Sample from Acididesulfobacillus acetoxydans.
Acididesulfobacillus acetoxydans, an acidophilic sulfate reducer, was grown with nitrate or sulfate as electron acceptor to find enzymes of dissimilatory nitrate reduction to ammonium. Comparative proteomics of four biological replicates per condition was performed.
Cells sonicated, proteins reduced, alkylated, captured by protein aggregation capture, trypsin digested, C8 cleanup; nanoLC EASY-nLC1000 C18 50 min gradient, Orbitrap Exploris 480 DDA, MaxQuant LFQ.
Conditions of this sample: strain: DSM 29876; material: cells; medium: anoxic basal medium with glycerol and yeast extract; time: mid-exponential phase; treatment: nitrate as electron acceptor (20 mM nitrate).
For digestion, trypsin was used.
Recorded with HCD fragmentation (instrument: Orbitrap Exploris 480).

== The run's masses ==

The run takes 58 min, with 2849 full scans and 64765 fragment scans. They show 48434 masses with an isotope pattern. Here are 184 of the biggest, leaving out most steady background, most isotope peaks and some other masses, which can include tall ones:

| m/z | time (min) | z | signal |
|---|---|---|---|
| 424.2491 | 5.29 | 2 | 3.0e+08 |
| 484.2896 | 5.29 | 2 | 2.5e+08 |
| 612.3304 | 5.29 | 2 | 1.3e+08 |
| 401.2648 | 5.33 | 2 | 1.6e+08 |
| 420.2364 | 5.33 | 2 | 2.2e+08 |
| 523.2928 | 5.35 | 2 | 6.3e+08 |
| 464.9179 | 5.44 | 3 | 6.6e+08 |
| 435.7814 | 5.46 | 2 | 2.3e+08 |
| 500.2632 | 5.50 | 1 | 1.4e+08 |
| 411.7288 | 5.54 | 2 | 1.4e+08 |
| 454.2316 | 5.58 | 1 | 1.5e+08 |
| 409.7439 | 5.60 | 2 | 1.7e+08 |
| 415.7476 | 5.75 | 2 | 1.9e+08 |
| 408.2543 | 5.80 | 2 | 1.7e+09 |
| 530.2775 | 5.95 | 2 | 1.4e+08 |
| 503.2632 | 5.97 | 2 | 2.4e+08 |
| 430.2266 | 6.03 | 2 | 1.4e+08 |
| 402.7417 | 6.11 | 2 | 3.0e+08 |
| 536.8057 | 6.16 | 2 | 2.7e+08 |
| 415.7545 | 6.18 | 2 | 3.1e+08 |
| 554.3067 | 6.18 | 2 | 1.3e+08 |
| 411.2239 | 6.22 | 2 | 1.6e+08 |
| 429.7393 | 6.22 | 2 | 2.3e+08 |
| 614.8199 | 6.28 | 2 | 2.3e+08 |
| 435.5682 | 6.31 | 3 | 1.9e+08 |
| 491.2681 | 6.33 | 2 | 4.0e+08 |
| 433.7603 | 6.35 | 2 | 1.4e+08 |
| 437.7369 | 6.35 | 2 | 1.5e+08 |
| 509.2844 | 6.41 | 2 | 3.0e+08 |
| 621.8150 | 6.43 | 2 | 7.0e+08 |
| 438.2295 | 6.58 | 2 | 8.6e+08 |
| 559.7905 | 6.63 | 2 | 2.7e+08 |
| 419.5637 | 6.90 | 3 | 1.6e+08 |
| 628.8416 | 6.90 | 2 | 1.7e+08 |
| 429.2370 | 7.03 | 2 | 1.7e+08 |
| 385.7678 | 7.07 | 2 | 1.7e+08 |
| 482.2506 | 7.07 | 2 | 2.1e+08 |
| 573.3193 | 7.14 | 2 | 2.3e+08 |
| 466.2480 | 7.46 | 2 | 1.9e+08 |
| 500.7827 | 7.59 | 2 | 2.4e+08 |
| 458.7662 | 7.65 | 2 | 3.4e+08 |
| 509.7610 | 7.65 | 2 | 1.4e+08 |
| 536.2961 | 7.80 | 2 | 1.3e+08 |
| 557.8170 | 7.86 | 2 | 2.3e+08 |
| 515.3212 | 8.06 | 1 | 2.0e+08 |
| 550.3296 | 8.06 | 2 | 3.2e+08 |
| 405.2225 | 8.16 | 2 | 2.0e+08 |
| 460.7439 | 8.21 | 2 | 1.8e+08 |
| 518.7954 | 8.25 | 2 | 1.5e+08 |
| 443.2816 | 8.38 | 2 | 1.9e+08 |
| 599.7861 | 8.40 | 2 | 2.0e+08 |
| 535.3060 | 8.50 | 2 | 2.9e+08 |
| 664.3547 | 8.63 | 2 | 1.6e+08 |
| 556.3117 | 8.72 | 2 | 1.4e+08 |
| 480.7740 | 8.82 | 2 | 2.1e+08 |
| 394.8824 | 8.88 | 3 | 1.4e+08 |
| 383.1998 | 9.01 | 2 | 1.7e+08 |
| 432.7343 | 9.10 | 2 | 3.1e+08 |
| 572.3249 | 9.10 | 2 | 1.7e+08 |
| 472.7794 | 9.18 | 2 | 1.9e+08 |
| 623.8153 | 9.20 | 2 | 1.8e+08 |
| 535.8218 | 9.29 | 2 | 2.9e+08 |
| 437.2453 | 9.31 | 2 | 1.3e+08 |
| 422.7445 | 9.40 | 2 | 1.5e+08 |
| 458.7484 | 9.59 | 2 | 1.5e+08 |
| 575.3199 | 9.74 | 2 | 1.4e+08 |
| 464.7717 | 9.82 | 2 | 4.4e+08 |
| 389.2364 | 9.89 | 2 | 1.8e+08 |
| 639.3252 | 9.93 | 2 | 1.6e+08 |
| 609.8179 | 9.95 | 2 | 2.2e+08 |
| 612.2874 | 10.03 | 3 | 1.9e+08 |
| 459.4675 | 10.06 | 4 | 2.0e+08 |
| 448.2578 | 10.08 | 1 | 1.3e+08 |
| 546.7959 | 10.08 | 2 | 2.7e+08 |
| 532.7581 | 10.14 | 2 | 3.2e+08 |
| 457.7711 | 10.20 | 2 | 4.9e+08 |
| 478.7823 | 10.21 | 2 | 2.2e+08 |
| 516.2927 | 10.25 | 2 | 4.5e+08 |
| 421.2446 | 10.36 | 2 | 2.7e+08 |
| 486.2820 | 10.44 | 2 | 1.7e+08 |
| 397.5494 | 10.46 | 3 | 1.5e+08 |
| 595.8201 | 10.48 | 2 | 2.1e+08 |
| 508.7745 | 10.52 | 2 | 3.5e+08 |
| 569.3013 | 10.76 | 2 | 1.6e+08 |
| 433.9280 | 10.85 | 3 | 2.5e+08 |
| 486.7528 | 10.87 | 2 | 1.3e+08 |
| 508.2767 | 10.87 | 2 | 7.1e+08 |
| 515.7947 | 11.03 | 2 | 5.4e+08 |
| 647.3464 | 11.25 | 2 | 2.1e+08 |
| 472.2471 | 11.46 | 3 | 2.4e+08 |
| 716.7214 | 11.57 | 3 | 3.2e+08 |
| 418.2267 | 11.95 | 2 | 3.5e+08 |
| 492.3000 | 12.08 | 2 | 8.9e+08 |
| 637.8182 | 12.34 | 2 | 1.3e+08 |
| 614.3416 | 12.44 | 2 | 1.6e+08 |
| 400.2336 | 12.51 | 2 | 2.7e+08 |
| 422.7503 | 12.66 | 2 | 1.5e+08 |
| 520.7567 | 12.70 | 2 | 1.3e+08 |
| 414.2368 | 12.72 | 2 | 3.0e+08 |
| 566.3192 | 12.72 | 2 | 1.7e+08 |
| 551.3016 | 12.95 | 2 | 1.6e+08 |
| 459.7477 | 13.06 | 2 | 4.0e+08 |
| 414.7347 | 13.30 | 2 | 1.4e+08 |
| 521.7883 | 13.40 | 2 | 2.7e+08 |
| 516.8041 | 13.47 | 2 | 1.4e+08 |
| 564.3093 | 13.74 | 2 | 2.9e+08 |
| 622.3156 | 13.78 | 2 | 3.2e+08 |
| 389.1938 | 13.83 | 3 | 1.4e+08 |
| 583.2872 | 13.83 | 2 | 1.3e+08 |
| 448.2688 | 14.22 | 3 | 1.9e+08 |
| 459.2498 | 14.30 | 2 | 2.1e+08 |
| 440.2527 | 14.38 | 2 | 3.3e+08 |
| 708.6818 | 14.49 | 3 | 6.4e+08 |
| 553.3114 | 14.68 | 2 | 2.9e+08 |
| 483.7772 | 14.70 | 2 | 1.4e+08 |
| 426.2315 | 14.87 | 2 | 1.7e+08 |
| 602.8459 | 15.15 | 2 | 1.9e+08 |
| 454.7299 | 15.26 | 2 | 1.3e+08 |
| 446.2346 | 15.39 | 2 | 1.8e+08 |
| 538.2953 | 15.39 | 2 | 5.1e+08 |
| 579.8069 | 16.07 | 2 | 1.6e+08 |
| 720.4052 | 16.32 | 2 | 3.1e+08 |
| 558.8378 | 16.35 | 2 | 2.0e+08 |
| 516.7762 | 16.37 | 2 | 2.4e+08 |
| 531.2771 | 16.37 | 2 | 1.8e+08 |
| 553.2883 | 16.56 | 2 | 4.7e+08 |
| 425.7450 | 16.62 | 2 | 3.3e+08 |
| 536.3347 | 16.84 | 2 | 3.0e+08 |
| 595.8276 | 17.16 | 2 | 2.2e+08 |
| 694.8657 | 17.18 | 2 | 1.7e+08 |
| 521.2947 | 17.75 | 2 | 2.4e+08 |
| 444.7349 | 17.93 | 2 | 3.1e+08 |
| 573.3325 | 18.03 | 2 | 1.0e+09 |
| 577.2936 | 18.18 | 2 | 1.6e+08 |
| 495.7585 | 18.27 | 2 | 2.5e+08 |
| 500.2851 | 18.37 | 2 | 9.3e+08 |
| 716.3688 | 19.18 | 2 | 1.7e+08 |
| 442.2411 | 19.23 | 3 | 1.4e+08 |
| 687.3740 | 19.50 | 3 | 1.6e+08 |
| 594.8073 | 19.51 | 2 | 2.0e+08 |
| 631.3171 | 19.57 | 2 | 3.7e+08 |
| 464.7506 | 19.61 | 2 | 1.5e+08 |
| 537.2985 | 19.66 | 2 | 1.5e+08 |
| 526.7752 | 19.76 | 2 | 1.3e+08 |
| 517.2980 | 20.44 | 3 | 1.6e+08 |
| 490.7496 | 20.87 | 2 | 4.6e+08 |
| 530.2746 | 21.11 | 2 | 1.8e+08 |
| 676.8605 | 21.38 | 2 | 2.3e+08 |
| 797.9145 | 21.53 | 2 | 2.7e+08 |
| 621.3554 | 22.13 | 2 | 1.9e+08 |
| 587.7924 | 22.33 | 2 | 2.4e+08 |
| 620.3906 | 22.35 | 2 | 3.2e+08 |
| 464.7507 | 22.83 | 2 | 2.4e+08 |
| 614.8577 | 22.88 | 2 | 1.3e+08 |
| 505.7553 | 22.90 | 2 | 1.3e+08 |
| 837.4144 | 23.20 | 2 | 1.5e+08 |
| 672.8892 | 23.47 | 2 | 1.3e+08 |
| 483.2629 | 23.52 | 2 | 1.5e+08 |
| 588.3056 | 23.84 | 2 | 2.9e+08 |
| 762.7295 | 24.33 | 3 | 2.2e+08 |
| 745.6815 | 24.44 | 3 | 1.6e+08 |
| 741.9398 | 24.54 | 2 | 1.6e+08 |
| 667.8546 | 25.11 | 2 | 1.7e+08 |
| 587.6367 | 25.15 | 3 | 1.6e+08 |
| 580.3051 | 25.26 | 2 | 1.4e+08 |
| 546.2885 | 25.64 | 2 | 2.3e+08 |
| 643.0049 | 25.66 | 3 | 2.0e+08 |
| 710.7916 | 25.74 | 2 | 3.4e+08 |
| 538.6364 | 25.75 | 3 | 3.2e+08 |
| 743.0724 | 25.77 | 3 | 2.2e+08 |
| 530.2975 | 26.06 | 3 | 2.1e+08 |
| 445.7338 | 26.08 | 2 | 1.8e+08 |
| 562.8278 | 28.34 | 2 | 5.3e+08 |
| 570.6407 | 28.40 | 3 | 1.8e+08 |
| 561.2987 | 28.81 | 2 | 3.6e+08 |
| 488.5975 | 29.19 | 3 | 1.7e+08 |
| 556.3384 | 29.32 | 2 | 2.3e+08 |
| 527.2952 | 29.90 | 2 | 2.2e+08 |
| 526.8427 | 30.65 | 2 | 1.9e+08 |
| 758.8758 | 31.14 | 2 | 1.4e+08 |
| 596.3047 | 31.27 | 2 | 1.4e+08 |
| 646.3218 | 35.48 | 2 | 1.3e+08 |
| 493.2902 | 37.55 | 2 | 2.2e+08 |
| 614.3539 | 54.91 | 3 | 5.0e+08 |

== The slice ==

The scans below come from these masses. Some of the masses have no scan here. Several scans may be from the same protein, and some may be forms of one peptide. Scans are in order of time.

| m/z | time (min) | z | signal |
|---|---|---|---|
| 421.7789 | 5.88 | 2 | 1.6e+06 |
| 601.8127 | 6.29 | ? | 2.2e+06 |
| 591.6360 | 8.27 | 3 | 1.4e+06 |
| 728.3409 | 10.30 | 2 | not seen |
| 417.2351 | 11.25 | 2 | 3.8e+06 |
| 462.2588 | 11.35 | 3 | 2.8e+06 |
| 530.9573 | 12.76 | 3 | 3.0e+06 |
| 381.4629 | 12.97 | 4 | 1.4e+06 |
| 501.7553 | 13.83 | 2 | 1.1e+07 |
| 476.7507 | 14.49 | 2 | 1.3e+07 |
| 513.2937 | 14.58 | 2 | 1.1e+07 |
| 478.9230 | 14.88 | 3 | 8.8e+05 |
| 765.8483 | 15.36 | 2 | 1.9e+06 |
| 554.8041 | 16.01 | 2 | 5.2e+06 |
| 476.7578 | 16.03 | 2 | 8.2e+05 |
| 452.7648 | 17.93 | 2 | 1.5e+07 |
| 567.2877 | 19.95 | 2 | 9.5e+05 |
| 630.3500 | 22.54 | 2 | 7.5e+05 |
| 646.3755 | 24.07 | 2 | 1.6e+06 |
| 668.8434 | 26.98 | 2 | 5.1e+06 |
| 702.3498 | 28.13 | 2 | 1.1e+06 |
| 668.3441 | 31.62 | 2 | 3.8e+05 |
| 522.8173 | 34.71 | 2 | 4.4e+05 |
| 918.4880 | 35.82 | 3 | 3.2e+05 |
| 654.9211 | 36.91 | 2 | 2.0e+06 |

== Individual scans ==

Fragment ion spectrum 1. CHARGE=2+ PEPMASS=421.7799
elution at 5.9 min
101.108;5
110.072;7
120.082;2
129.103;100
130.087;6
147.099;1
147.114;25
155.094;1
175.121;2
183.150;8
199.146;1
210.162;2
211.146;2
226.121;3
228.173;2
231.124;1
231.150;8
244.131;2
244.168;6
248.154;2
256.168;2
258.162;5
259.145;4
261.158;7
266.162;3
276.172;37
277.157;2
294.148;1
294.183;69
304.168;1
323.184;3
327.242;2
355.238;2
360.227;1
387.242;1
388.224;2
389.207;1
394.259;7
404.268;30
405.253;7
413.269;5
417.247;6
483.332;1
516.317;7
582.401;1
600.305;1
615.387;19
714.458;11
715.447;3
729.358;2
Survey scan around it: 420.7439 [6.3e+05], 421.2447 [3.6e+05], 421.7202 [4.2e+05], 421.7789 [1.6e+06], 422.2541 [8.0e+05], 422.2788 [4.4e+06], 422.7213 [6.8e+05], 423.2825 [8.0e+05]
Annotation: y1 at 147.114 | y2 at 261.158 | y3 at 360.227 | y4 at 417.247 | y5 at 516.317 | y6 at 615.387 | y7 at 714.458 | b2 at 228.173 | b3 at 327.242 | b5 at 483.332 | b6 at 582.401 | y1-H2O at 129.103 | y1-NH3 at 130.087 | y2-NH3 at 244.131 | b2-H2O at 210.162 | b2-NH3 at 211.146 | a1 at 101.108 | parent-NH3^2 at 413.269 | int(VVG) at 256.168 | int(VVVG) at 355.238
Candidate peptides:
1) KVVVGVNK [secure, 99%]
From: Methylmalonyl-CoA mutase (DEACI_2477, A0A8S0W3L3)

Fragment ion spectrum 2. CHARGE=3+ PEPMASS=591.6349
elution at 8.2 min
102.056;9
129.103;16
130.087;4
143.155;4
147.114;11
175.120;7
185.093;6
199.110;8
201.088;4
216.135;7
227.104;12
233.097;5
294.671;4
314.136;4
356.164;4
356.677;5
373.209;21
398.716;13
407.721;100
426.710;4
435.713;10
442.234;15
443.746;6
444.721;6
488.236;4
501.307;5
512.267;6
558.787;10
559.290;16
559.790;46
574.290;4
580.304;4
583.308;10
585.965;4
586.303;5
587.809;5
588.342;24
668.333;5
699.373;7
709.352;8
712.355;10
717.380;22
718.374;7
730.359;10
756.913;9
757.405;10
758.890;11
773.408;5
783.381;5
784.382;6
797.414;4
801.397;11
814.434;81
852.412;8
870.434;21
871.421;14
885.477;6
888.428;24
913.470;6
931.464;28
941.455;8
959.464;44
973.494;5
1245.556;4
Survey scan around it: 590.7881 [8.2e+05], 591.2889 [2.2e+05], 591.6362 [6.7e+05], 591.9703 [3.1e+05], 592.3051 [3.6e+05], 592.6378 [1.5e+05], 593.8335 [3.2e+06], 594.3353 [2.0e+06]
Annotation: y1 at 147.114 | y3 at 373.209 | y4 at 501.307 | y5 at 588.342 | y5^2 at 294.671 | y6 at 717.380 | y7 at 814.434 | y7^2 at 407.721 | y8 at 885.477 | y14^2 at 756.913 | b6 at 730.359 | b7 at 801.397 | b8 at 888.428 | b8^2 at 444.721 | b9 at 959.464 | y1-H2O at 129.103 | y1-NH3 at 130.087 | y6-H2O at 699.373 | y7-NH3 at 797.414 | y7-H2O^2 at 398.716 | b3-H2O at 356.164 | b4-H2O at 512.267 | b5-H2O at 583.308 | b6-H2O at 712.355 | b6-H2O^2 at 356.677 | b7-H2O at 783.381 | b8-H2O^2 at 435.713 | b9-H2O at 941.455 | a1 at 102.056 | a2 at 233.097 | parent-NH3^3 at 585.965 | int(PE-CO) at 199.110 | int(AE) at 201.088 | int(SK) at 216.135 | int(PE) at 227.104 | int(PES) at 314.136 | int(PESK) at 442.234 | int(PESKPE) at 668.333 | parent-NH3^3 M+1 at 586.303
Candidate peptides:
1) EMLRAEASAPESKPEK [secure, 99%]
From: Methyltransferase domain protein (DEACI_2052, A0A8S0XD67)

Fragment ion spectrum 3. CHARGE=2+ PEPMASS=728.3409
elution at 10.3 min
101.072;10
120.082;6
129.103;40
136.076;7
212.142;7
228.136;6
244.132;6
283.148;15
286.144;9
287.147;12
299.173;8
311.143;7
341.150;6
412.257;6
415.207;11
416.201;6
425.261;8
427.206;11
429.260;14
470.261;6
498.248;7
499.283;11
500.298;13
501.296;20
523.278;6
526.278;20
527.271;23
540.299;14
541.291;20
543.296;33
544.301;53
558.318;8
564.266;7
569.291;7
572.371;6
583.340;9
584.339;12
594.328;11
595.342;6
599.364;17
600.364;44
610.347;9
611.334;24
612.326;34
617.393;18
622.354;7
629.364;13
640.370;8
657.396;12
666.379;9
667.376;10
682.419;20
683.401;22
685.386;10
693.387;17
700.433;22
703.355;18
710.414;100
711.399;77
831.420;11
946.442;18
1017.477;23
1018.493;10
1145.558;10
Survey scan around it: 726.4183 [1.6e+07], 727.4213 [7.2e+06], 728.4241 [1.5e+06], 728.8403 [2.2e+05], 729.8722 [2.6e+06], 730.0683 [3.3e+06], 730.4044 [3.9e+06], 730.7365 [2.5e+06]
Annotation: y8 at 703.355 | y9 at 831.420 | y10 at 946.442 | y11 at 1017.477 | y12 at 1145.558 | b2 at 311.143 | y12-H2O^2 at 564.266 | a2 at 283.148 | Imm-Q at 101.072 | Imm-F at 120.082 | Imm-Y at 136.076
Candidate peptides:
1) YFQADQGANSGAAR [probable, 90%]
From: histidine kinase (DEACI_0918, A0A8S0XAR2)

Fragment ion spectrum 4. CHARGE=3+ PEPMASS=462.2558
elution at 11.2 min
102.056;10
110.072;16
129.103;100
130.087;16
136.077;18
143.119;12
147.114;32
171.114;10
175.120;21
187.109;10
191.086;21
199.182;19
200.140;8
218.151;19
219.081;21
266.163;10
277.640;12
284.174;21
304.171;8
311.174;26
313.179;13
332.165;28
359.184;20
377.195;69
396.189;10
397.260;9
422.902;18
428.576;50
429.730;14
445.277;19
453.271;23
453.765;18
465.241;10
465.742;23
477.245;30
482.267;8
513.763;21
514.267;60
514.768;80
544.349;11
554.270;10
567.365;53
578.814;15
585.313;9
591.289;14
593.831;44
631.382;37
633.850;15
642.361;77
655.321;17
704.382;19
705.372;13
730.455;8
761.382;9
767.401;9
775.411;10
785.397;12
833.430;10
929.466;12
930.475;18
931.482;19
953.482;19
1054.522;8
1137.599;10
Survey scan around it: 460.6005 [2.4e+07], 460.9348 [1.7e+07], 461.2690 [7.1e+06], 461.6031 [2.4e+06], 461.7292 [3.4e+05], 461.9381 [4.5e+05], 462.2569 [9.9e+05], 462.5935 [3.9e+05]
Annotation: y1 at 147.114 | y2 at 218.151 | y4 at 445.277 | y5 at 544.349 | y6 at 631.382 | y7 at 730.455 | y11^2 at 593.831 | y12^2 at 642.361 | y12^3 at 428.576 | b6 at 655.321 | y1-H2O at 129.103 | y1-NH3 at 130.087 | y2-H2O at 200.140 | y12-NH3^2 at 633.850 | a2 at 171.114 | int(PDRGQ) at 554.270
Candidate peptides:
1) TPDRGQVSVNIAK [probable, 90%]
From: NAD dependent epimerase/dehydratase family (DEACI_2086, A0A8S0WI76)

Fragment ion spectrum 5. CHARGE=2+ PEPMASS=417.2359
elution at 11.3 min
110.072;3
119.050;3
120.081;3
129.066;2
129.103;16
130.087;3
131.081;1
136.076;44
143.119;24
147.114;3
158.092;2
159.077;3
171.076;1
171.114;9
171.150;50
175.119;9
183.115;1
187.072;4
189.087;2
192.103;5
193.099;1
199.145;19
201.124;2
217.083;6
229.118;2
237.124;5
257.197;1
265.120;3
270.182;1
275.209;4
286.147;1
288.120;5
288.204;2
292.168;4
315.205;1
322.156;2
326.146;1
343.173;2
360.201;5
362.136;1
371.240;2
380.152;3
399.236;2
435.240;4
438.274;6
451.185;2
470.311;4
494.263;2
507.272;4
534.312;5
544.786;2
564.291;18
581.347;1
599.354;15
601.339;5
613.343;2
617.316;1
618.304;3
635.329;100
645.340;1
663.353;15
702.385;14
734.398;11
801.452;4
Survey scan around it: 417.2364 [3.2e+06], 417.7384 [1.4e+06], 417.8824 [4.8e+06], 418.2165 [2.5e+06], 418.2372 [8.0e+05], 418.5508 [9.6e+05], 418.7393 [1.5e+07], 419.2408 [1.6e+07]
Annotation: y1 at 175.119 | y3 at 360.201 | y4 at 507.272 | y5 at 564.291 | y6 at 635.329 | y7 at 734.398 | b2 at 199.145 | b3 at 270.182 | y1-NH3 at 158.092 | y3-NH3 at 343.173 | y6-NH3 at 618.304 | a2 at 171.150 | int(AG) at 129.066 | int(VA-CO) at 143.119 | int(VA) at 171.114 | Imm-F at 120.081
Candidate peptides:
1) VVAGFGQR [secure, 99%]
From: Membrane-bound metallopeptidase (DEACI_0052, A0A8S0X2R3)
Probable co-eluting peptide: YTDAVTYYKK, charge 3, m/z 417.88; its peaks: y1 at 147.114 | b2 at 265.120 | y2 at 275.209 | y3 at 438.274 | b4 at 451.185 | y4 at 601.339 | y5 at 702.385 | y6 at 801.452

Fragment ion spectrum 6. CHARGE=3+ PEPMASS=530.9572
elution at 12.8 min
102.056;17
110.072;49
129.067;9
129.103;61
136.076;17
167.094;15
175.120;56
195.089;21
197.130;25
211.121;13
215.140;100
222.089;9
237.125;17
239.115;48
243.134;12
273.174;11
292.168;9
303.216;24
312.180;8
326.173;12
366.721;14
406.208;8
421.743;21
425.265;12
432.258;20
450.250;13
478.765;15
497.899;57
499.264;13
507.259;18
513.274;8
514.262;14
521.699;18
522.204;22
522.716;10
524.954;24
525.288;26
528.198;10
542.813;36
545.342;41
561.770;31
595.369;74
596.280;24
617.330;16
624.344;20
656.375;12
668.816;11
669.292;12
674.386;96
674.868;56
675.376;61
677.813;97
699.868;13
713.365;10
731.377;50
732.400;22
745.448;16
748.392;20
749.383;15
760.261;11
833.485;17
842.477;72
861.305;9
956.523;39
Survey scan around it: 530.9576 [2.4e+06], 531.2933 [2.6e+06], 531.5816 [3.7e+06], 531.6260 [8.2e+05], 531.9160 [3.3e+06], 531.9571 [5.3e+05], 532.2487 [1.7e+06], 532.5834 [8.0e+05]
Annotation: y1 at 175.120 | y2 at 303.216 | y3 at 432.258 | y4 at 545.342 | y4^2 at 273.174 | y5 at 674.386 | y7 at 842.477 | y7^2 at 421.743 | y8 at 956.523 | y8^2 at 478.765 | y9^2 at 542.813 | y10^2 at 624.344 | y11^2 at 674.868 | y11^3 at 450.250 | b2 at 243.134 | b6 at 749.383 | y5-H2O at 656.375 | b3-H2O at 326.173 | b5-H2O at 617.330 | b6-H2O at 731.377 | b12-H2O^2 at 699.868 | a1 at 102.056 | a2 at 215.140 | parent-H2O^3 at 524.954 | int(YK) at 292.168 | int(YKN) at 406.208 | int(TYKN) at 507.259 | Imm-Y at 136.076 | parent-H2O^3 M+1 at 525.288 | y11^2 M+1 at 675.376
Candidate peptides:
1) EITYKNPAELEKR [secure, 99%]
From: Methyltransferase domain protein (DEACI_2052, A0A8S0XD67)

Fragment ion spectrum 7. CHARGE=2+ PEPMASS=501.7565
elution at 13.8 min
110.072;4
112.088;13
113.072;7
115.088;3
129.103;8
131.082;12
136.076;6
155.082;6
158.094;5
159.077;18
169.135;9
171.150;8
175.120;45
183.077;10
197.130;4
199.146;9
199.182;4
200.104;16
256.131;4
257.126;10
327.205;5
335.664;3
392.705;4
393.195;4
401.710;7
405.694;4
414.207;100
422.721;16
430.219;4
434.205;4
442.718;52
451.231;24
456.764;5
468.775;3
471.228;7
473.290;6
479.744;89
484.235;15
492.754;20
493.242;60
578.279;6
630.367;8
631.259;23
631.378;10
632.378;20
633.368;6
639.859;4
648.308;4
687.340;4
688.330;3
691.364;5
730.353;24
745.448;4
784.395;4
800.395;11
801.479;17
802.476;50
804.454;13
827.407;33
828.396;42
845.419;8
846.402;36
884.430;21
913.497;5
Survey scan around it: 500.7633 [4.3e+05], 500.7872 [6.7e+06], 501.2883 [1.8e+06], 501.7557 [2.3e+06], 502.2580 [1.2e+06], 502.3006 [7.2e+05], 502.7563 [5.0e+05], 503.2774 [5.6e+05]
Annotation: no ion series assigned
Candidate peptides: no confident match

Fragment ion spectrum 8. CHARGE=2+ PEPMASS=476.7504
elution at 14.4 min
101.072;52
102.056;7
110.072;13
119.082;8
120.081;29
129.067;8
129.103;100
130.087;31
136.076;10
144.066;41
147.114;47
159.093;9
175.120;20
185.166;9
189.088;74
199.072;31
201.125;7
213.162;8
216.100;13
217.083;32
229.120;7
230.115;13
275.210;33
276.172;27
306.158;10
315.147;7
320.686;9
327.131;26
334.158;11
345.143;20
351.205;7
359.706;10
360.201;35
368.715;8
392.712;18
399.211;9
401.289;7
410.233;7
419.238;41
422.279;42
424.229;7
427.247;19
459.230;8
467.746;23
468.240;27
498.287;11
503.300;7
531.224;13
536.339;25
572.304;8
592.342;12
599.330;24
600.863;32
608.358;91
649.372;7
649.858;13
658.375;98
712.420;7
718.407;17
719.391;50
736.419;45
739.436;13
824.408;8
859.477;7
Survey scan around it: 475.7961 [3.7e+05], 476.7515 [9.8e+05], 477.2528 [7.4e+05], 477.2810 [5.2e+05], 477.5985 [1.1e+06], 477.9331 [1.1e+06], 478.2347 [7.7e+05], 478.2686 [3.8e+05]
Annotation: y1 at 147.114 | y2 at 275.210 | y3 at 422.279 | y4 at 608.358 | y5 at 736.419 | y5^2 at 368.715 | y6^2 at 419.238 | b2 at 217.083 | b3 at 345.143 | b4 at 531.224 | y1-H2O at 129.103 | y1-NH3 at 130.087 | y5-NH3 at 719.391 | y5-NH3^2 at 360.201 | y6-H2O^2 at 410.233 | b2-H2O at 199.072 | b3-H2O at 327.131 | a2 at 189.088 | parent-H2O^2 at 467.746 | parent-NH3^2 at 468.240 | int(TQ) at 230.115 | int(FK) at 276.172 | int(QW) at 315.147 | int(WF) at 334.158 | Imm-Q at 101.072 | Imm-F at 120.081 | Imm-W at 159.093
Candidate peptides:
1) DTQWFKK [secure, 99%]
From: Methyltransferase domain protein (DEACI_2052, A0A8S0XD67)
Probable co-eluting peptide: KTNVEFITVHSR, charge 3, m/z 477.60; its peaks: y1 at 175.120 | y3 at 399.211 | b5 at 572.304 | y5 at 599.330 | y6 at 712.420

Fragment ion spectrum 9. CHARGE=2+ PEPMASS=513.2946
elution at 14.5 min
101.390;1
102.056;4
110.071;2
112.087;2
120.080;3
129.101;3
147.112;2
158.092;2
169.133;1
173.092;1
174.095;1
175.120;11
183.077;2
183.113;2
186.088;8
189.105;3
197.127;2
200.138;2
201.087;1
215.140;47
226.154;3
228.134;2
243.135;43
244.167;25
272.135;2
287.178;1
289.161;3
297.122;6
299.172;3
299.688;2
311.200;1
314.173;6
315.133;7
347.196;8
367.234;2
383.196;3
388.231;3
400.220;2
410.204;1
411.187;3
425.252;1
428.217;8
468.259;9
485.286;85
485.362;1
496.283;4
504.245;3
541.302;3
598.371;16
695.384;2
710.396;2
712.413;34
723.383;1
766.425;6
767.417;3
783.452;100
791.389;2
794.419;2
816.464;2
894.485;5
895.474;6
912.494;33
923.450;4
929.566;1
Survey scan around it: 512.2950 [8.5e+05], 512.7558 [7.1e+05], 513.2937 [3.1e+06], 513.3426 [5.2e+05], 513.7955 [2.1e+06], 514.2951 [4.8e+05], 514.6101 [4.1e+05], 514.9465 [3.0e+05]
Annotation: y1 at 175.120 | y2 at 289.161 | y3 at 388.231 | y4 at 485.286 | y5 at 598.371 | y5^2 at 299.688 | y6 at 712.413 | y7 at 783.452 | y8 at 912.494 | b2 at 243.135 | b3 at 314.173 | b4 at 428.217 | b5 at 541.302 | y1-NH3 at 158.092 | y2-NH3 at 272.135 | y4-NH3 at 468.259 | y6-NH3 at 695.384 | y7-NH3 at 766.425 | y8-H2O at 894.485 | y8-NH3 at 895.474 | b4-H2O at 410.204 | b4-NH3 at 411.187 | a2 at 215.140 | a4 at 400.220 | int(PV-CO) at 169.133 | int(EA-CO) at 173.092 | int(EA-H2O) at 183.077 | int(AN) at 186.088 | int(PV) at 197.127 | int(EA) at 201.087 | int(NL) at 228.134 | int(EAN-H2O) at 297.122 | int(ANL) at 299.172 | int(EAN) at 315.133 | Imm-E at 102.056 | Imm-R-NH3 at 112.087
Candidate peptides:
1) IEANLPVNR [secure, 99%]
From: Methyltransferase domain protein (DEACI_2052, A0A8S0XD67)

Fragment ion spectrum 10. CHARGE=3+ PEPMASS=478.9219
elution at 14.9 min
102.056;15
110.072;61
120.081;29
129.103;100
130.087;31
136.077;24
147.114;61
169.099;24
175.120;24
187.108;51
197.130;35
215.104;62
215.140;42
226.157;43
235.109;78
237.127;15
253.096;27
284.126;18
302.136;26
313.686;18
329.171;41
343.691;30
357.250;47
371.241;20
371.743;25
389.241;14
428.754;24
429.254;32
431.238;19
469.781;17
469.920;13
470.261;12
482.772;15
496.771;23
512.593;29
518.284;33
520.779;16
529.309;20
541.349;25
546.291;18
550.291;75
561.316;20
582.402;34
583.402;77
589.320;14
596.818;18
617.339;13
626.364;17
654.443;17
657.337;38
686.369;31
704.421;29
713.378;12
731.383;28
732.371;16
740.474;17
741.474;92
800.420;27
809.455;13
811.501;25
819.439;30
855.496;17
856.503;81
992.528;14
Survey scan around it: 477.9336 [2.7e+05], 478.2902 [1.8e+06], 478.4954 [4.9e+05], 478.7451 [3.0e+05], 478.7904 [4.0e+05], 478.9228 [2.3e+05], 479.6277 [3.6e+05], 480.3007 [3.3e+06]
Against scan 6, the neutral mass is about 156.11 Da lighter. Moved by the same mass, divided by the ion's charge: that scan's y2 to 147.114 (y1 here), y4 to 389.241 (y3 here), y5 to 518.284 (y4 here), y7 to 686.369 (y6 here), y7^2 to 343.691 (y6^2 here).
Annotation: y1 at 147.114 | y3 at 389.241 | y4 at 518.284 | y5 at 589.320 | y6 at 686.369 | y6^2 at 343.691 | y7 at 800.420 | y9^2 at 546.291 | y10^2 at 596.818 | y1-H2O at 129.103 | y1-NH3 at 130.087 | b5-H2O at 617.339 | b6-H2O at 731.383 | a1 at 102.056 | a2 at 215.140 | Imm-Y at 136.077
Candidate peptides:
1) EITYKNPAELEK [secure, 99%]
From: Methyltransferase domain protein (DEACI_2052, A0A8S0XD67)

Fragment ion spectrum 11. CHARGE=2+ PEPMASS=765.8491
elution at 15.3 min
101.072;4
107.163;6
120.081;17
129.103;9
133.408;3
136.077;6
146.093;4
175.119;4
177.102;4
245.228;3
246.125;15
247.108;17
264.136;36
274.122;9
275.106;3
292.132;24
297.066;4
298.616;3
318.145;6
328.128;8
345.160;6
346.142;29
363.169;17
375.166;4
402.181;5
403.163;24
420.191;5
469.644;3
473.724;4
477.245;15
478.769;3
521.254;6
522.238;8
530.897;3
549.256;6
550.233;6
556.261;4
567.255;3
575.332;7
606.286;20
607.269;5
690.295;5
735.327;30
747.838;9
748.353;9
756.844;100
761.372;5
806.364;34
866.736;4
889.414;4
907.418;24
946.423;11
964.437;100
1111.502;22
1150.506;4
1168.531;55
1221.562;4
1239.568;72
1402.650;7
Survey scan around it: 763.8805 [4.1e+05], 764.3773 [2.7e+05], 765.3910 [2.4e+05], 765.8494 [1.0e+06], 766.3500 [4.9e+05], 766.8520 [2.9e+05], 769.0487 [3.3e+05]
Annotation: y1 at 175.119 | y4 at 477.245 | y5 at 606.286 | y6 at 735.327 | y7 at 806.364 | y8 at 907.418 | y9 at 964.437 | y10 at 1111.502 | y10^2 at 556.261 | y11 at 1168.531 | y12 at 1239.568 | y13 at 1402.650 | b2 at 292.132 | b3 at 363.169 | b4 at 420.191 | b5 at 567.255 | y8-H2O at 889.414 | y9-H2O at 946.423 | y9-H2O^2 at 473.724 | y11-H2O at 1150.506 | y12-H2O at 1221.562 | b2-H2O at 274.122 | b2-NH3 at 275.106 | b3-H2O at 345.160 | b3-NH3 at 346.142 | b4-H2O at 402.181 | b4-NH3 at 403.163 | b5-H2O at 549.256 | b5-NH3 at 550.233 | a1 at 101.072 | a2 at 264.136 | parent-H2O^2 at 756.844 | Imm-F at 120.081 | Imm-Y at 136.077
Candidate peptides:
1) QYAGFGTAEETNSR [secure, 99%]
From: Methylmalonyl-CoA mutase (DEACI_2477, A0A8S0W3L3)

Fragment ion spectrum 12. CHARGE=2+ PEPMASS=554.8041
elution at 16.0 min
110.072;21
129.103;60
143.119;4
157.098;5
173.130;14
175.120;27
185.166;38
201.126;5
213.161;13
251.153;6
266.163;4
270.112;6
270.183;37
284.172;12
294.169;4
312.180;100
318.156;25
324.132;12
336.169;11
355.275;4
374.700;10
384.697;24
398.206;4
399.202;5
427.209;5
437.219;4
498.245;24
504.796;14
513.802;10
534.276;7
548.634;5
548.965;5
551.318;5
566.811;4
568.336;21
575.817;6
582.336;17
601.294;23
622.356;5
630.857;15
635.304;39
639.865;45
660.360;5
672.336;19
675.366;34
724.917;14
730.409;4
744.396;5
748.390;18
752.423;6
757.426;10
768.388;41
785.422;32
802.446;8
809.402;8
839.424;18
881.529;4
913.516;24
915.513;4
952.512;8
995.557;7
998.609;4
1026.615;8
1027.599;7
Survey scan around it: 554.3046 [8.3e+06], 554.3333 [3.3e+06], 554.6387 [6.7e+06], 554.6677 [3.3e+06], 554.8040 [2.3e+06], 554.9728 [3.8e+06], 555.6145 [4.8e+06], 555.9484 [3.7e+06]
Annotation: y1 at 175.120 | y4 at 534.276 | y5^2 at 336.169 | y6 at 768.388 | y6^2 at 384.697 | y7 at 839.424 | y8 at 952.512 | b2 at 157.098 | b3 at 270.183 | a2 at 129.103 | Imm-H at 110.072
Candidate peptides:
1) GVIAPHIMDR [secure, 99%]
From: Methyltransferase domain protein (DEACI_2052, A0A8S0XD67)
Probable co-eluting peptide: SLREDALKLHADHR, charge 3, m/z 554.30; its peaks: b2 at 201.126 | y2 at 312.180 | y3 at 427.209 | y4 at 498.245 | b5 at 601.294 | y5 at 635.304 | b6 at 672.336 | y6 at 748.390 | b7 at 785.422 | b8 at 913.516

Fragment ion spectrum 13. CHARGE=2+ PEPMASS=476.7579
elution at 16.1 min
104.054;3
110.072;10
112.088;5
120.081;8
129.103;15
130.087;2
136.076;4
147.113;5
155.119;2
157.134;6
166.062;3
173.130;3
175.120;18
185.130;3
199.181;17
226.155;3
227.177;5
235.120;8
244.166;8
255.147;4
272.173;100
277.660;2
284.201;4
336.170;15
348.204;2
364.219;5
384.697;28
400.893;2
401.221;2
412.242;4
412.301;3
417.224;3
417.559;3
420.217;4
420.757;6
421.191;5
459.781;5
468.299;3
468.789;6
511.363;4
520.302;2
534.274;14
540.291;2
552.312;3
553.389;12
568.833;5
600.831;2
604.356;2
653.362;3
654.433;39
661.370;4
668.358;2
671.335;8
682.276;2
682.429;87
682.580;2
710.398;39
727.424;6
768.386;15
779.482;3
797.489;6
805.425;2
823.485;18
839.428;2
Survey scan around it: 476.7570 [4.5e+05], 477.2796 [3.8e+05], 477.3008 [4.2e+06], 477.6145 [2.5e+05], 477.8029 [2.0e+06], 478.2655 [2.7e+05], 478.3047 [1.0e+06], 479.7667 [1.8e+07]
Compared with scan 12, the neutral mass is about 156.09 Da lighter. The two peak together, so the shorter may have broken off the longer in the ion source. Shared peaks include scan 12's y1, y4, y5^2, y6, y6^2 and y7.
Annotation: y1 at 175.120 | y3 at 421.191 | y4 at 534.274 | y5 at 671.335 | y5^2 at 336.170 | y6 at 768.386 | y6^2 at 384.697 | y7 at 839.428 | y7^2 at 420.217 | b2 at 185.130 | a2 at 157.134 | int(PHI) at 348.204 | Imm-M at 104.054 | Imm-H at 110.072 | Imm-R-NH3 at 112.088
Candidate peptides:
1) IAPHIMDR [secure, 99%]
From: Methyltransferase domain protein (DEACI_2052, A0A8S0XD67)

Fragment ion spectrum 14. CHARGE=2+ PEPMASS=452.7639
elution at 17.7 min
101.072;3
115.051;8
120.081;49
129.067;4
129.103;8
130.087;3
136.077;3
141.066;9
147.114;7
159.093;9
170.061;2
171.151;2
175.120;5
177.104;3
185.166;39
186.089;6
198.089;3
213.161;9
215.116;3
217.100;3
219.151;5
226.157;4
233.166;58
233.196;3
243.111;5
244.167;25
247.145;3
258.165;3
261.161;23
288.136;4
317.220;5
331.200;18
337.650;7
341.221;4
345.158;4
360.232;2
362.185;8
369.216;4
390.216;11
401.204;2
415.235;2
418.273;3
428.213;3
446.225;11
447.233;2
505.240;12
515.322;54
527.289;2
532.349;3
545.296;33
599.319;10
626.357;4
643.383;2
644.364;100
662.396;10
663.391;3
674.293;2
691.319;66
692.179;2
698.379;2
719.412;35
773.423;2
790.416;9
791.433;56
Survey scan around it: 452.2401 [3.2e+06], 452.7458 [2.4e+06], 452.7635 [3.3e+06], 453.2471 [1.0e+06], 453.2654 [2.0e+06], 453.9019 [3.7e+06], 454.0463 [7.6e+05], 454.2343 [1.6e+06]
Annotation: y1 at 147.114 | y2 at 244.167 | y3 at 331.200 | y4 at 446.225 | y5 at 545.296 | y6 at 644.364 | y7 at 791.433 | b2 at 261.161 | b3 at 360.232 | y1-H2O at 129.103 | y1-NH3 at 130.087 | y2-H2O at 226.157 | y4-H2O at 428.213 | y5-H2O at 527.289 | y6-H2O at 626.357 | y7-H2O at 773.423 | a2 at 233.166 | int(FV-CO) at 219.151 | int(FV) at 247.145 | int(VVDS) at 401.204 | Imm-F at 120.081
Candidate peptides:
1) IFVVDSPK [secure, 99%]
From: Methyltransferase domain protein (DEACI_2052, A0A8S0XD67)
Probable co-eluting peptide: GGAGFPTGLK, charge 2, m/z 452.75; its peaks: b2 at 115.051 | b3 at 186.089 | b4 at 243.111 | y3 at 317.220 | y5 at 515.322 | y7 at 719.412

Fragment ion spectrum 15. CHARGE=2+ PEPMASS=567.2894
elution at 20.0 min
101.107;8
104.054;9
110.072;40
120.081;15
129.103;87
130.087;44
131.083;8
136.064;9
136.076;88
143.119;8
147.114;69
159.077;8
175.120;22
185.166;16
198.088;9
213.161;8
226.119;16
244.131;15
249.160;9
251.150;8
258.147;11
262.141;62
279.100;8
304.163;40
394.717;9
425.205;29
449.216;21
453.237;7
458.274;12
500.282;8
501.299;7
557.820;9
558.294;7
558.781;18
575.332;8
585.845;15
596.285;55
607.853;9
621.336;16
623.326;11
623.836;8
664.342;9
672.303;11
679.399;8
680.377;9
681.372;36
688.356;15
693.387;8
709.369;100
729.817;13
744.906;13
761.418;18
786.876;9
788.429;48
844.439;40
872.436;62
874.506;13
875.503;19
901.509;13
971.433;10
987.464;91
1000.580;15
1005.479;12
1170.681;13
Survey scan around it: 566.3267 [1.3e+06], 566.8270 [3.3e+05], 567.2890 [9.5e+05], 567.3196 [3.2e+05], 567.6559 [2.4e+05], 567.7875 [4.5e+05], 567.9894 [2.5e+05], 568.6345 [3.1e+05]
Annotation: y1 at 147.114 | y2 at 262.141 | y3 at 425.205 | b3 at 449.216 | b4 at 596.285 | b5 at 709.369 | b6 at 872.436 | b7 at 987.464 | y1-H2O at 129.103 | y1-NH3 at 130.087 | y2-H2O at 244.131 | a5 at 681.372 | a6 at 844.439 | int(YD) at 279.100 | Imm-K at 101.107 | Imm-F at 120.081 | Imm-Y at 136.076
Candidate peptides:
1) RYEFLYDK [secure, 99%]
From: Methyltransferase domain protein (DEACI_2052, A0A8S0XD67)

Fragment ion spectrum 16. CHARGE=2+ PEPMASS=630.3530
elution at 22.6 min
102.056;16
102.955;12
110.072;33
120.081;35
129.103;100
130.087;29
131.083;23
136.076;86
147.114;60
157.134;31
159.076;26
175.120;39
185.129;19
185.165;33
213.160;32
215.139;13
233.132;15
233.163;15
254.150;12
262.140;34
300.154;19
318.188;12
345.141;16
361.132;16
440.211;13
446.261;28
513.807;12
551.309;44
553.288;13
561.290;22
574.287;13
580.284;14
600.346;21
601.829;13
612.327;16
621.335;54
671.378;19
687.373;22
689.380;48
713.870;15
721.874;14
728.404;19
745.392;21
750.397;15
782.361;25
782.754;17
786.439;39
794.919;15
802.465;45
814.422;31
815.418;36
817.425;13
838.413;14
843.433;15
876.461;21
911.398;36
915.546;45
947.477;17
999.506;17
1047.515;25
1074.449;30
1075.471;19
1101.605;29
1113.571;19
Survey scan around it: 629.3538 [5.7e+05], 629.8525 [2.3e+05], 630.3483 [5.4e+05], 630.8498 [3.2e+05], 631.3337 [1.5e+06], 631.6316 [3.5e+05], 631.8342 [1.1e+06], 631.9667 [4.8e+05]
Annotation: y1 at 147.114 | y2 at 262.140 | y4 at 446.261 | y5 at 561.290 | y6 at 689.380 | y7 at 802.465 | y8 at 915.546 | y10 at 1101.605 | y10^2 at 551.309 | y11^2 at 601.829 | b2 at 159.076 | b4 at 345.141 | b8 at 814.422 | b11 at 1113.571 | y1-H2O at 129.103 | y1-NH3 at 130.087 | y6-H2O at 671.378 | b5-H2O at 440.211 | b6-H2O at 553.288 | a2 at 131.083 | parent-H2O^2 at 621.335 | int(GEL) at 300.154 | Imm-E at 102.056
Candidate peptides:
1) GTGELIKDALDK [secure, 99%]
From: Glycerate 3-kinase (DEACI_0356, A0A8S0X0B1)
Probable co-eluting peptide: LTGFDGAPLTNR, charge 2, m/z 631.33; its peaks: y1 at 175.120 | b2 at 215.139 | y5 at 600.346 | y7 at 728.404 | y8 at 843.433 | y10 at 1047.515

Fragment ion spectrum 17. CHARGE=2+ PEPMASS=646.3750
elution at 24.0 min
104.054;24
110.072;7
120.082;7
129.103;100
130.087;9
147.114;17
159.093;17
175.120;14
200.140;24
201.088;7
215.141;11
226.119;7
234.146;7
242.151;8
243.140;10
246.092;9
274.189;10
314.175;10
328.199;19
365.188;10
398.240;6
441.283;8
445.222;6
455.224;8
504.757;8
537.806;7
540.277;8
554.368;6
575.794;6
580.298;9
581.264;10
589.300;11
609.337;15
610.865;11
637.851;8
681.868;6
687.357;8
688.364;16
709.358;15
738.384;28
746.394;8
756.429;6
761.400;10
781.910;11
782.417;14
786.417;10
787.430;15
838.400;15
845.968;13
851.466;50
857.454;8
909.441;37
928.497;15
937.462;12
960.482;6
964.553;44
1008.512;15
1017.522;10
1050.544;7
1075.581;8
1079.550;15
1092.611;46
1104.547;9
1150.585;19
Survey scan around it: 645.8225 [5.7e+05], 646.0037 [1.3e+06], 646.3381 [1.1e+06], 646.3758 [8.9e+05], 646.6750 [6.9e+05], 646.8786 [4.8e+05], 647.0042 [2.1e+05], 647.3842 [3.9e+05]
Annotation: y1 at 175.120 | y5 at 609.337 | y6 at 738.384 | y7 at 851.466 | y8 at 964.553 | y9 at 1092.611 | y10^2 at 610.865 | b2 at 200.140 | b3 at 328.199 | b4 at 441.283 | b5 at 554.368 | y9-NH3 at 1075.581 | y9-H2O^2 at 537.806 | Imm-F at 120.082
Candidate peptides:
1) AKQILETVFSR [secure, 99%]
From: Methyltransferase domain protein (DEACI_2052, A0A8S0XD67)
Probable co-eluting peptide: MNKAELVAAVAEKTDMSK, charge 3, m/z 646.00; its peaks: y1 at 147.114 | y2 at 234.146 | b2 at 246.092 | y3 at 365.188 | b4 at 445.222 | y5 at 581.264 | b6 at 687.357 | y6 at 709.358 | b7 at 786.417 | y7 at 838.400 | b8 at 857.454 | y8 at 909.441 | b9 at 928.497 | y9 at 1008.512 | y10 at 1079.550 | y11 at 1150.585

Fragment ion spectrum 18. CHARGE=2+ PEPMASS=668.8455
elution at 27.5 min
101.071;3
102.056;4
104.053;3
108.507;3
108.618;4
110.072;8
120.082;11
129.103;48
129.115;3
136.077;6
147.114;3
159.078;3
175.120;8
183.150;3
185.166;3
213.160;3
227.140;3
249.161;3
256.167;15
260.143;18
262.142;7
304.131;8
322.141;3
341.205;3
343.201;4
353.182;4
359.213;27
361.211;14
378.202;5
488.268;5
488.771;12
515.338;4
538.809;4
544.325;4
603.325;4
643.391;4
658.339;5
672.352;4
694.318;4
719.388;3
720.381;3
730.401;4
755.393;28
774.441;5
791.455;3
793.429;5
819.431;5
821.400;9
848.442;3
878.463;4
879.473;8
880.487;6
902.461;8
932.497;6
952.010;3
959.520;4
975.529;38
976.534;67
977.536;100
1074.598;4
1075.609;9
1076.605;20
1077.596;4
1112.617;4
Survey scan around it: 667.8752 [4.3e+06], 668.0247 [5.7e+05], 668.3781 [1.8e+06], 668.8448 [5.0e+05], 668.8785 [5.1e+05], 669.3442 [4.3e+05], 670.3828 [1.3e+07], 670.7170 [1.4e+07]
Annotation: y1 at 175.120 | y6 at 658.339 | y7 at 755.393 | y7^2 at 378.202 | y8 at 902.461 | b2 at 159.078 | b3 at 322.141 | b3-H2O at 304.131 | Imm-M at 104.053 | Imm-F at 120.082 | Imm-R at 129.115 | Imm-Y at 136.077
Candidate peptides:
1) GTYIFPPAPSMR [probable, 90%]
From: Methylmalonyl-CoA mutase (DEACI_2477, A0A8S0W3L3)
Probable co-eluting peptide: MKVPSFELQVR, charge 2, m/z 667.37; its peaks: b2 at 260.143 | b3 at 359.213 | y4 at 515.338 | b8 at 932.497 | y8 at 975.529 | y9 at 1074.598

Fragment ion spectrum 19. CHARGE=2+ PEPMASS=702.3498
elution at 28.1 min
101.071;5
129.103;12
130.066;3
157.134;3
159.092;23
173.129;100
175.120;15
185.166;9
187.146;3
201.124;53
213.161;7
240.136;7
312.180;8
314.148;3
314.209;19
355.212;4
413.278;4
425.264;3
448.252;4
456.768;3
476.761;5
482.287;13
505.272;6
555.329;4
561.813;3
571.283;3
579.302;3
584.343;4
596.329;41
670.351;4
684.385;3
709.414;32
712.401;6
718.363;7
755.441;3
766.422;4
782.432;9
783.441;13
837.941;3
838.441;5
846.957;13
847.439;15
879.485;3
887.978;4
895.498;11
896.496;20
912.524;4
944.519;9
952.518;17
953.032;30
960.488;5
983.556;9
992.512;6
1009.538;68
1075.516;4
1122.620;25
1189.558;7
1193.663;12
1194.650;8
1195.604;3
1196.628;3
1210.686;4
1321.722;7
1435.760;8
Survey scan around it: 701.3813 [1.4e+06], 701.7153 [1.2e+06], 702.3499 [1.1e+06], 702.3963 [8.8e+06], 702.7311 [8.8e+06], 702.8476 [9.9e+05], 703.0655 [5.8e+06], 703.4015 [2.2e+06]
Annotation: y1 at 175.120 | y5 at 718.363 | y7 at 960.488 | y8 at 1075.516 | y9 at 1189.558 | a2 at 187.146 | Imm-W at 159.092
Candidate peptides:
1) LTNDLEEEVWR [probable, 90%]
From: Methylmalonyl-CoA mutase (DEACI_2477, A0A8S0W3L3)
Probable co-eluting peptide: TVLVEKNQALGGWLNGLHR, charge 3, m/z 702.40; its peaks: b2 at 201.124 | y2 at 312.180 | b3 at 314.209 | b4 at 413.278 | y3 at 425.264 | y4 at 482.287 | y5 at 596.329 | y6 at 709.414 | y7 at 895.498 | b8 at 912.524 | y8 at 952.518 | b9 at 983.556 | y9 at 1009.538 | y10 at 1122.620 | y11 at 1193.663 | b12 at 1210.686 | y12 at 1321.722 | y13 at 1435.760

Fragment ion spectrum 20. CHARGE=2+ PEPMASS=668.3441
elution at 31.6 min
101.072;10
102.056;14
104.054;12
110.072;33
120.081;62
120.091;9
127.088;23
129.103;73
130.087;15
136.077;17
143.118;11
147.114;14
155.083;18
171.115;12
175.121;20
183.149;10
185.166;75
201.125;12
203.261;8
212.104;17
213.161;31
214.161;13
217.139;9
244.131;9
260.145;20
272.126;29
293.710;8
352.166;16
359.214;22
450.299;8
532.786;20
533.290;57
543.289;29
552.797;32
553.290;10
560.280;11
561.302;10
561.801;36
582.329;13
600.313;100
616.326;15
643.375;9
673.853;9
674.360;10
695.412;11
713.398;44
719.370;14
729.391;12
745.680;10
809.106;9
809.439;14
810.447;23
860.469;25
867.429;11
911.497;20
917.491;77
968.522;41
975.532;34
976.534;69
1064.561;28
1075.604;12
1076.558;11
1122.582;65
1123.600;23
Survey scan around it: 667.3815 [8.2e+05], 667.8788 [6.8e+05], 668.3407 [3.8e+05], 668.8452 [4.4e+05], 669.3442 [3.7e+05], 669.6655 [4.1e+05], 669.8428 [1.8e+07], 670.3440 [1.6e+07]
Annotation: y1 at 147.114 | y6 at 543.289 | y7 at 600.313 | y8 at 713.398 | y9 at 860.469 | y10 at 917.491 | y11 at 1064.561 | y11^2 at 532.786 | b3 at 272.126 | y1-H2O at 129.103 | y1-NH3 at 130.087 | a3 at 244.131 | int(FGF) at 352.166 | Imm-F at 120.081
Candidate peptides:
1) GDVFGFLGPNGAGK [secure, 99%]
From: ABC transporter (DEACI_0901, A0A8S0W6Y9)

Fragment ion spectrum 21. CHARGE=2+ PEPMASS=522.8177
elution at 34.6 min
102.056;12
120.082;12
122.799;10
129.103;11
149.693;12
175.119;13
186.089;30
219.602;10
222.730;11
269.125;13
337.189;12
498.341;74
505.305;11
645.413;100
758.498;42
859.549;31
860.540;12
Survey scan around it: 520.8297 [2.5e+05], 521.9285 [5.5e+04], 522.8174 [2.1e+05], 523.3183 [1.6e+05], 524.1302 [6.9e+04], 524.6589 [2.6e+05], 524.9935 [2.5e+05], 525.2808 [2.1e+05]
Annotation: y1 at 175.119 | y4 at 498.341 | y5 at 645.413 | y6 at 758.498 | y7 at 859.549 | b2 at 186.089 | b3-H2O at 269.125 | Imm-F at 120.082
Candidate peptides:
1) ANTLFPLLR [secure, 99%]
From: Mechanosensitive ion channel (DEACI_0421, A0A8S0VVM3)

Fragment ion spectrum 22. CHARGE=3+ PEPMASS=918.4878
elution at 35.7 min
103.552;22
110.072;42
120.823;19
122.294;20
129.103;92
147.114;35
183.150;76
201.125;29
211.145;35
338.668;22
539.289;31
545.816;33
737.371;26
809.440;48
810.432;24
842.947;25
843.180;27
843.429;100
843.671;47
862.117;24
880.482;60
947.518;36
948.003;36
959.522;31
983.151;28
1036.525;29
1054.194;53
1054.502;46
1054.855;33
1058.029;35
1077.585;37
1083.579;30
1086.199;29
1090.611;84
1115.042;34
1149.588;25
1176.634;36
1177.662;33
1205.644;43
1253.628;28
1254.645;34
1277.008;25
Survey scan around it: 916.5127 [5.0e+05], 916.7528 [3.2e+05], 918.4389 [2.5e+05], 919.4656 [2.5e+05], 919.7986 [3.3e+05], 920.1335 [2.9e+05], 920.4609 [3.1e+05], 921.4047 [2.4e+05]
Annotation: y1 at 147.114 | y7 at 809.440 | y8 at 880.482 | y10 at 1090.611 | y10^2 at 545.816 | y11 at 1205.644 | b10 at 1077.585 | b10^2 at 539.289 | b11 at 1176.634 | y1-H2O at 129.103 | y21-H2O^2 at 1083.579 | b21-NH3^2 at 1036.525 | Imm-H at 110.072
Candidate peptides:
1) TQQVIAHELGVADSVDPLAGSYLLEK [probable, 90%]
From: Methylmalonyl-CoA mutase (DEACI_2477, A0A8S0W3L3)

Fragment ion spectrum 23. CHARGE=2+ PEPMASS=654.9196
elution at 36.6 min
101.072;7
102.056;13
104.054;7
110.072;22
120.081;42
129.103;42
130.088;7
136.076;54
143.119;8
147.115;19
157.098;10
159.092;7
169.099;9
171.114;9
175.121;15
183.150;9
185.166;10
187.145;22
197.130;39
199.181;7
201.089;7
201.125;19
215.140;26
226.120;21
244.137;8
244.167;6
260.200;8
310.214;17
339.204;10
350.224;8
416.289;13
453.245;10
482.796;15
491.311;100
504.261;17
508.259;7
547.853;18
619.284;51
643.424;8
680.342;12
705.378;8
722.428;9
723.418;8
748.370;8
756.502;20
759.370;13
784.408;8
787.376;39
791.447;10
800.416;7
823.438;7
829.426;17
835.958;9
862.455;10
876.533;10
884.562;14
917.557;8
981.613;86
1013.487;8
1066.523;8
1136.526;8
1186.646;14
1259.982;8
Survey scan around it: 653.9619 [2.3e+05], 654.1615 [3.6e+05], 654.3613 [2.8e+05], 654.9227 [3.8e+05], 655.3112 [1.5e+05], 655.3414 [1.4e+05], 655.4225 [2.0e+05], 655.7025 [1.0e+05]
Annotation: y1 at 147.115 | y2 at 260.200 | y4 at 416.289 | y7 at 756.502 | y8 at 884.562 | y9 at 981.613 | y9^2 at 491.311 | y10^2 at 547.853 | b2 at 215.140 | y1-H2O at 129.103 | y1-NH3 at 130.088 | y9-NH3^2 at 482.796 | b2-H2O at 197.130 | b3-H2O at 310.214 | a2 at 187.145 | int(LPQ) at 339.204 | int(PQLN) at 453.245 | Imm-Q at 101.072
Candidate peptides:
1) LTLPQLNIGVLK [secure, 99%]
From: Methyltransferase domain protein (DEACI_2052, A0A8S0XD67)

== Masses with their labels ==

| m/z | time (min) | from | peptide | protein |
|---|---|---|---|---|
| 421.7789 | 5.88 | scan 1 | KVVVGVNK | Methylmalonyl-CoA mutase (A0A8S0W3L3) |
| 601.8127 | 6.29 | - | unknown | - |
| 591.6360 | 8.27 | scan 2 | EMLRAEASAPESKPEK | Methyltransferase domain protein (A0A8S0XD67) |
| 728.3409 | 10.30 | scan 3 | YFQADQGANSGAAR | histidine kinase (A0A8S0XAR2) |
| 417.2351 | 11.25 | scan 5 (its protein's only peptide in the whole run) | VVAGFGQR | Membrane-bound metallopeptidase (A0A8S0X2R3) (rests on one peptide) |
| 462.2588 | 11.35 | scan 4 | TPDRGQVSVNIAK | NAD dependent epimerase/dehydratase family (A0A8S0WI76) |
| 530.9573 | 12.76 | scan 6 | EITYKNPAELEKR | Methyltransferase domain protein (A0A8S0XD67) |
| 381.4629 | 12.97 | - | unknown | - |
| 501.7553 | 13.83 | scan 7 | unknown | - |
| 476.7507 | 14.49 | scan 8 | DTQWFKK | Methyltransferase domain protein (A0A8S0XD67) |
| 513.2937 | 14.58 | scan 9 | IEANLPVNR | Methyltransferase domain protein (A0A8S0XD67) |
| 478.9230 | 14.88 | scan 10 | EITYKNPAELEK | Methyltransferase domain protein (A0A8S0XD67) |
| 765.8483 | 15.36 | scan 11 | QYAGFGTAEETNSR | Methylmalonyl-CoA mutase (A0A8S0W3L3) |
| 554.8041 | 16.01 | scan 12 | GVIAPHIMDR | Methyltransferase domain protein (A0A8S0XD67) |
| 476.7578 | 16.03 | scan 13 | IAPHIMDR | Methyltransferase domain protein (A0A8S0XD67) |
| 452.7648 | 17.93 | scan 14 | IFVVDSPK | Methyltransferase domain protein (A0A8S0XD67) |
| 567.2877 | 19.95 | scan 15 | RYEFLYDK | Methyltransferase domain protein (A0A8S0XD67) |
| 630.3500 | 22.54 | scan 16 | GTGELIKDALDK | Glycerate 3-kinase (A0A8S0X0B1) |
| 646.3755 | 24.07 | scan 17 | AKQILETVFSR | Methyltransferase domain protein (A0A8S0XD67) |
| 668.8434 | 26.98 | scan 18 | GTYIFPPAPSMR | Methylmalonyl-CoA mutase (A0A8S0W3L3) |
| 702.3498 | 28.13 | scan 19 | LTNDLEEEVWR | Methylmalonyl-CoA mutase (A0A8S0W3L3) |
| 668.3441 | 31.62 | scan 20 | GDVFGFLGPNGAGK | ABC transporter (A0A8S0W6Y9) |
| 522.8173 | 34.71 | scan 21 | ANTLFPLLR | Mechanosensitive ion channel (A0A8S0VVM3) |
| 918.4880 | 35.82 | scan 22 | TQQVIAHELGVADSVDPLAGSYLLEK | Methylmalonyl-CoA mutase (A0A8S0W3L3) |
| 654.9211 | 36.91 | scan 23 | LTLPQLNIGVLK | Methyltransferase domain protein (A0A8S0XD67) |

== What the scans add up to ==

- Scans 1, 11, 18, 19 and 22: 5 peptides of Methylmalonyl-CoA mutase (DEACI_2477, A0A8S0W3L3). These scans cover residues 84-97, 204-215, 383-419 and 459-466 of its 557 residues.
- Scans 2, 6, 8, 9, 10, 12, 13, 14, 15, 17 and 23: 11 peptides of Methyltransferase domain protein (DEACI_2052, A0A8S0XD67). These scans cover residues 4-15, 18-27, 39-46, 327-339, 371-390, 394-409, 585-591 and 605-612 of its 652 residues.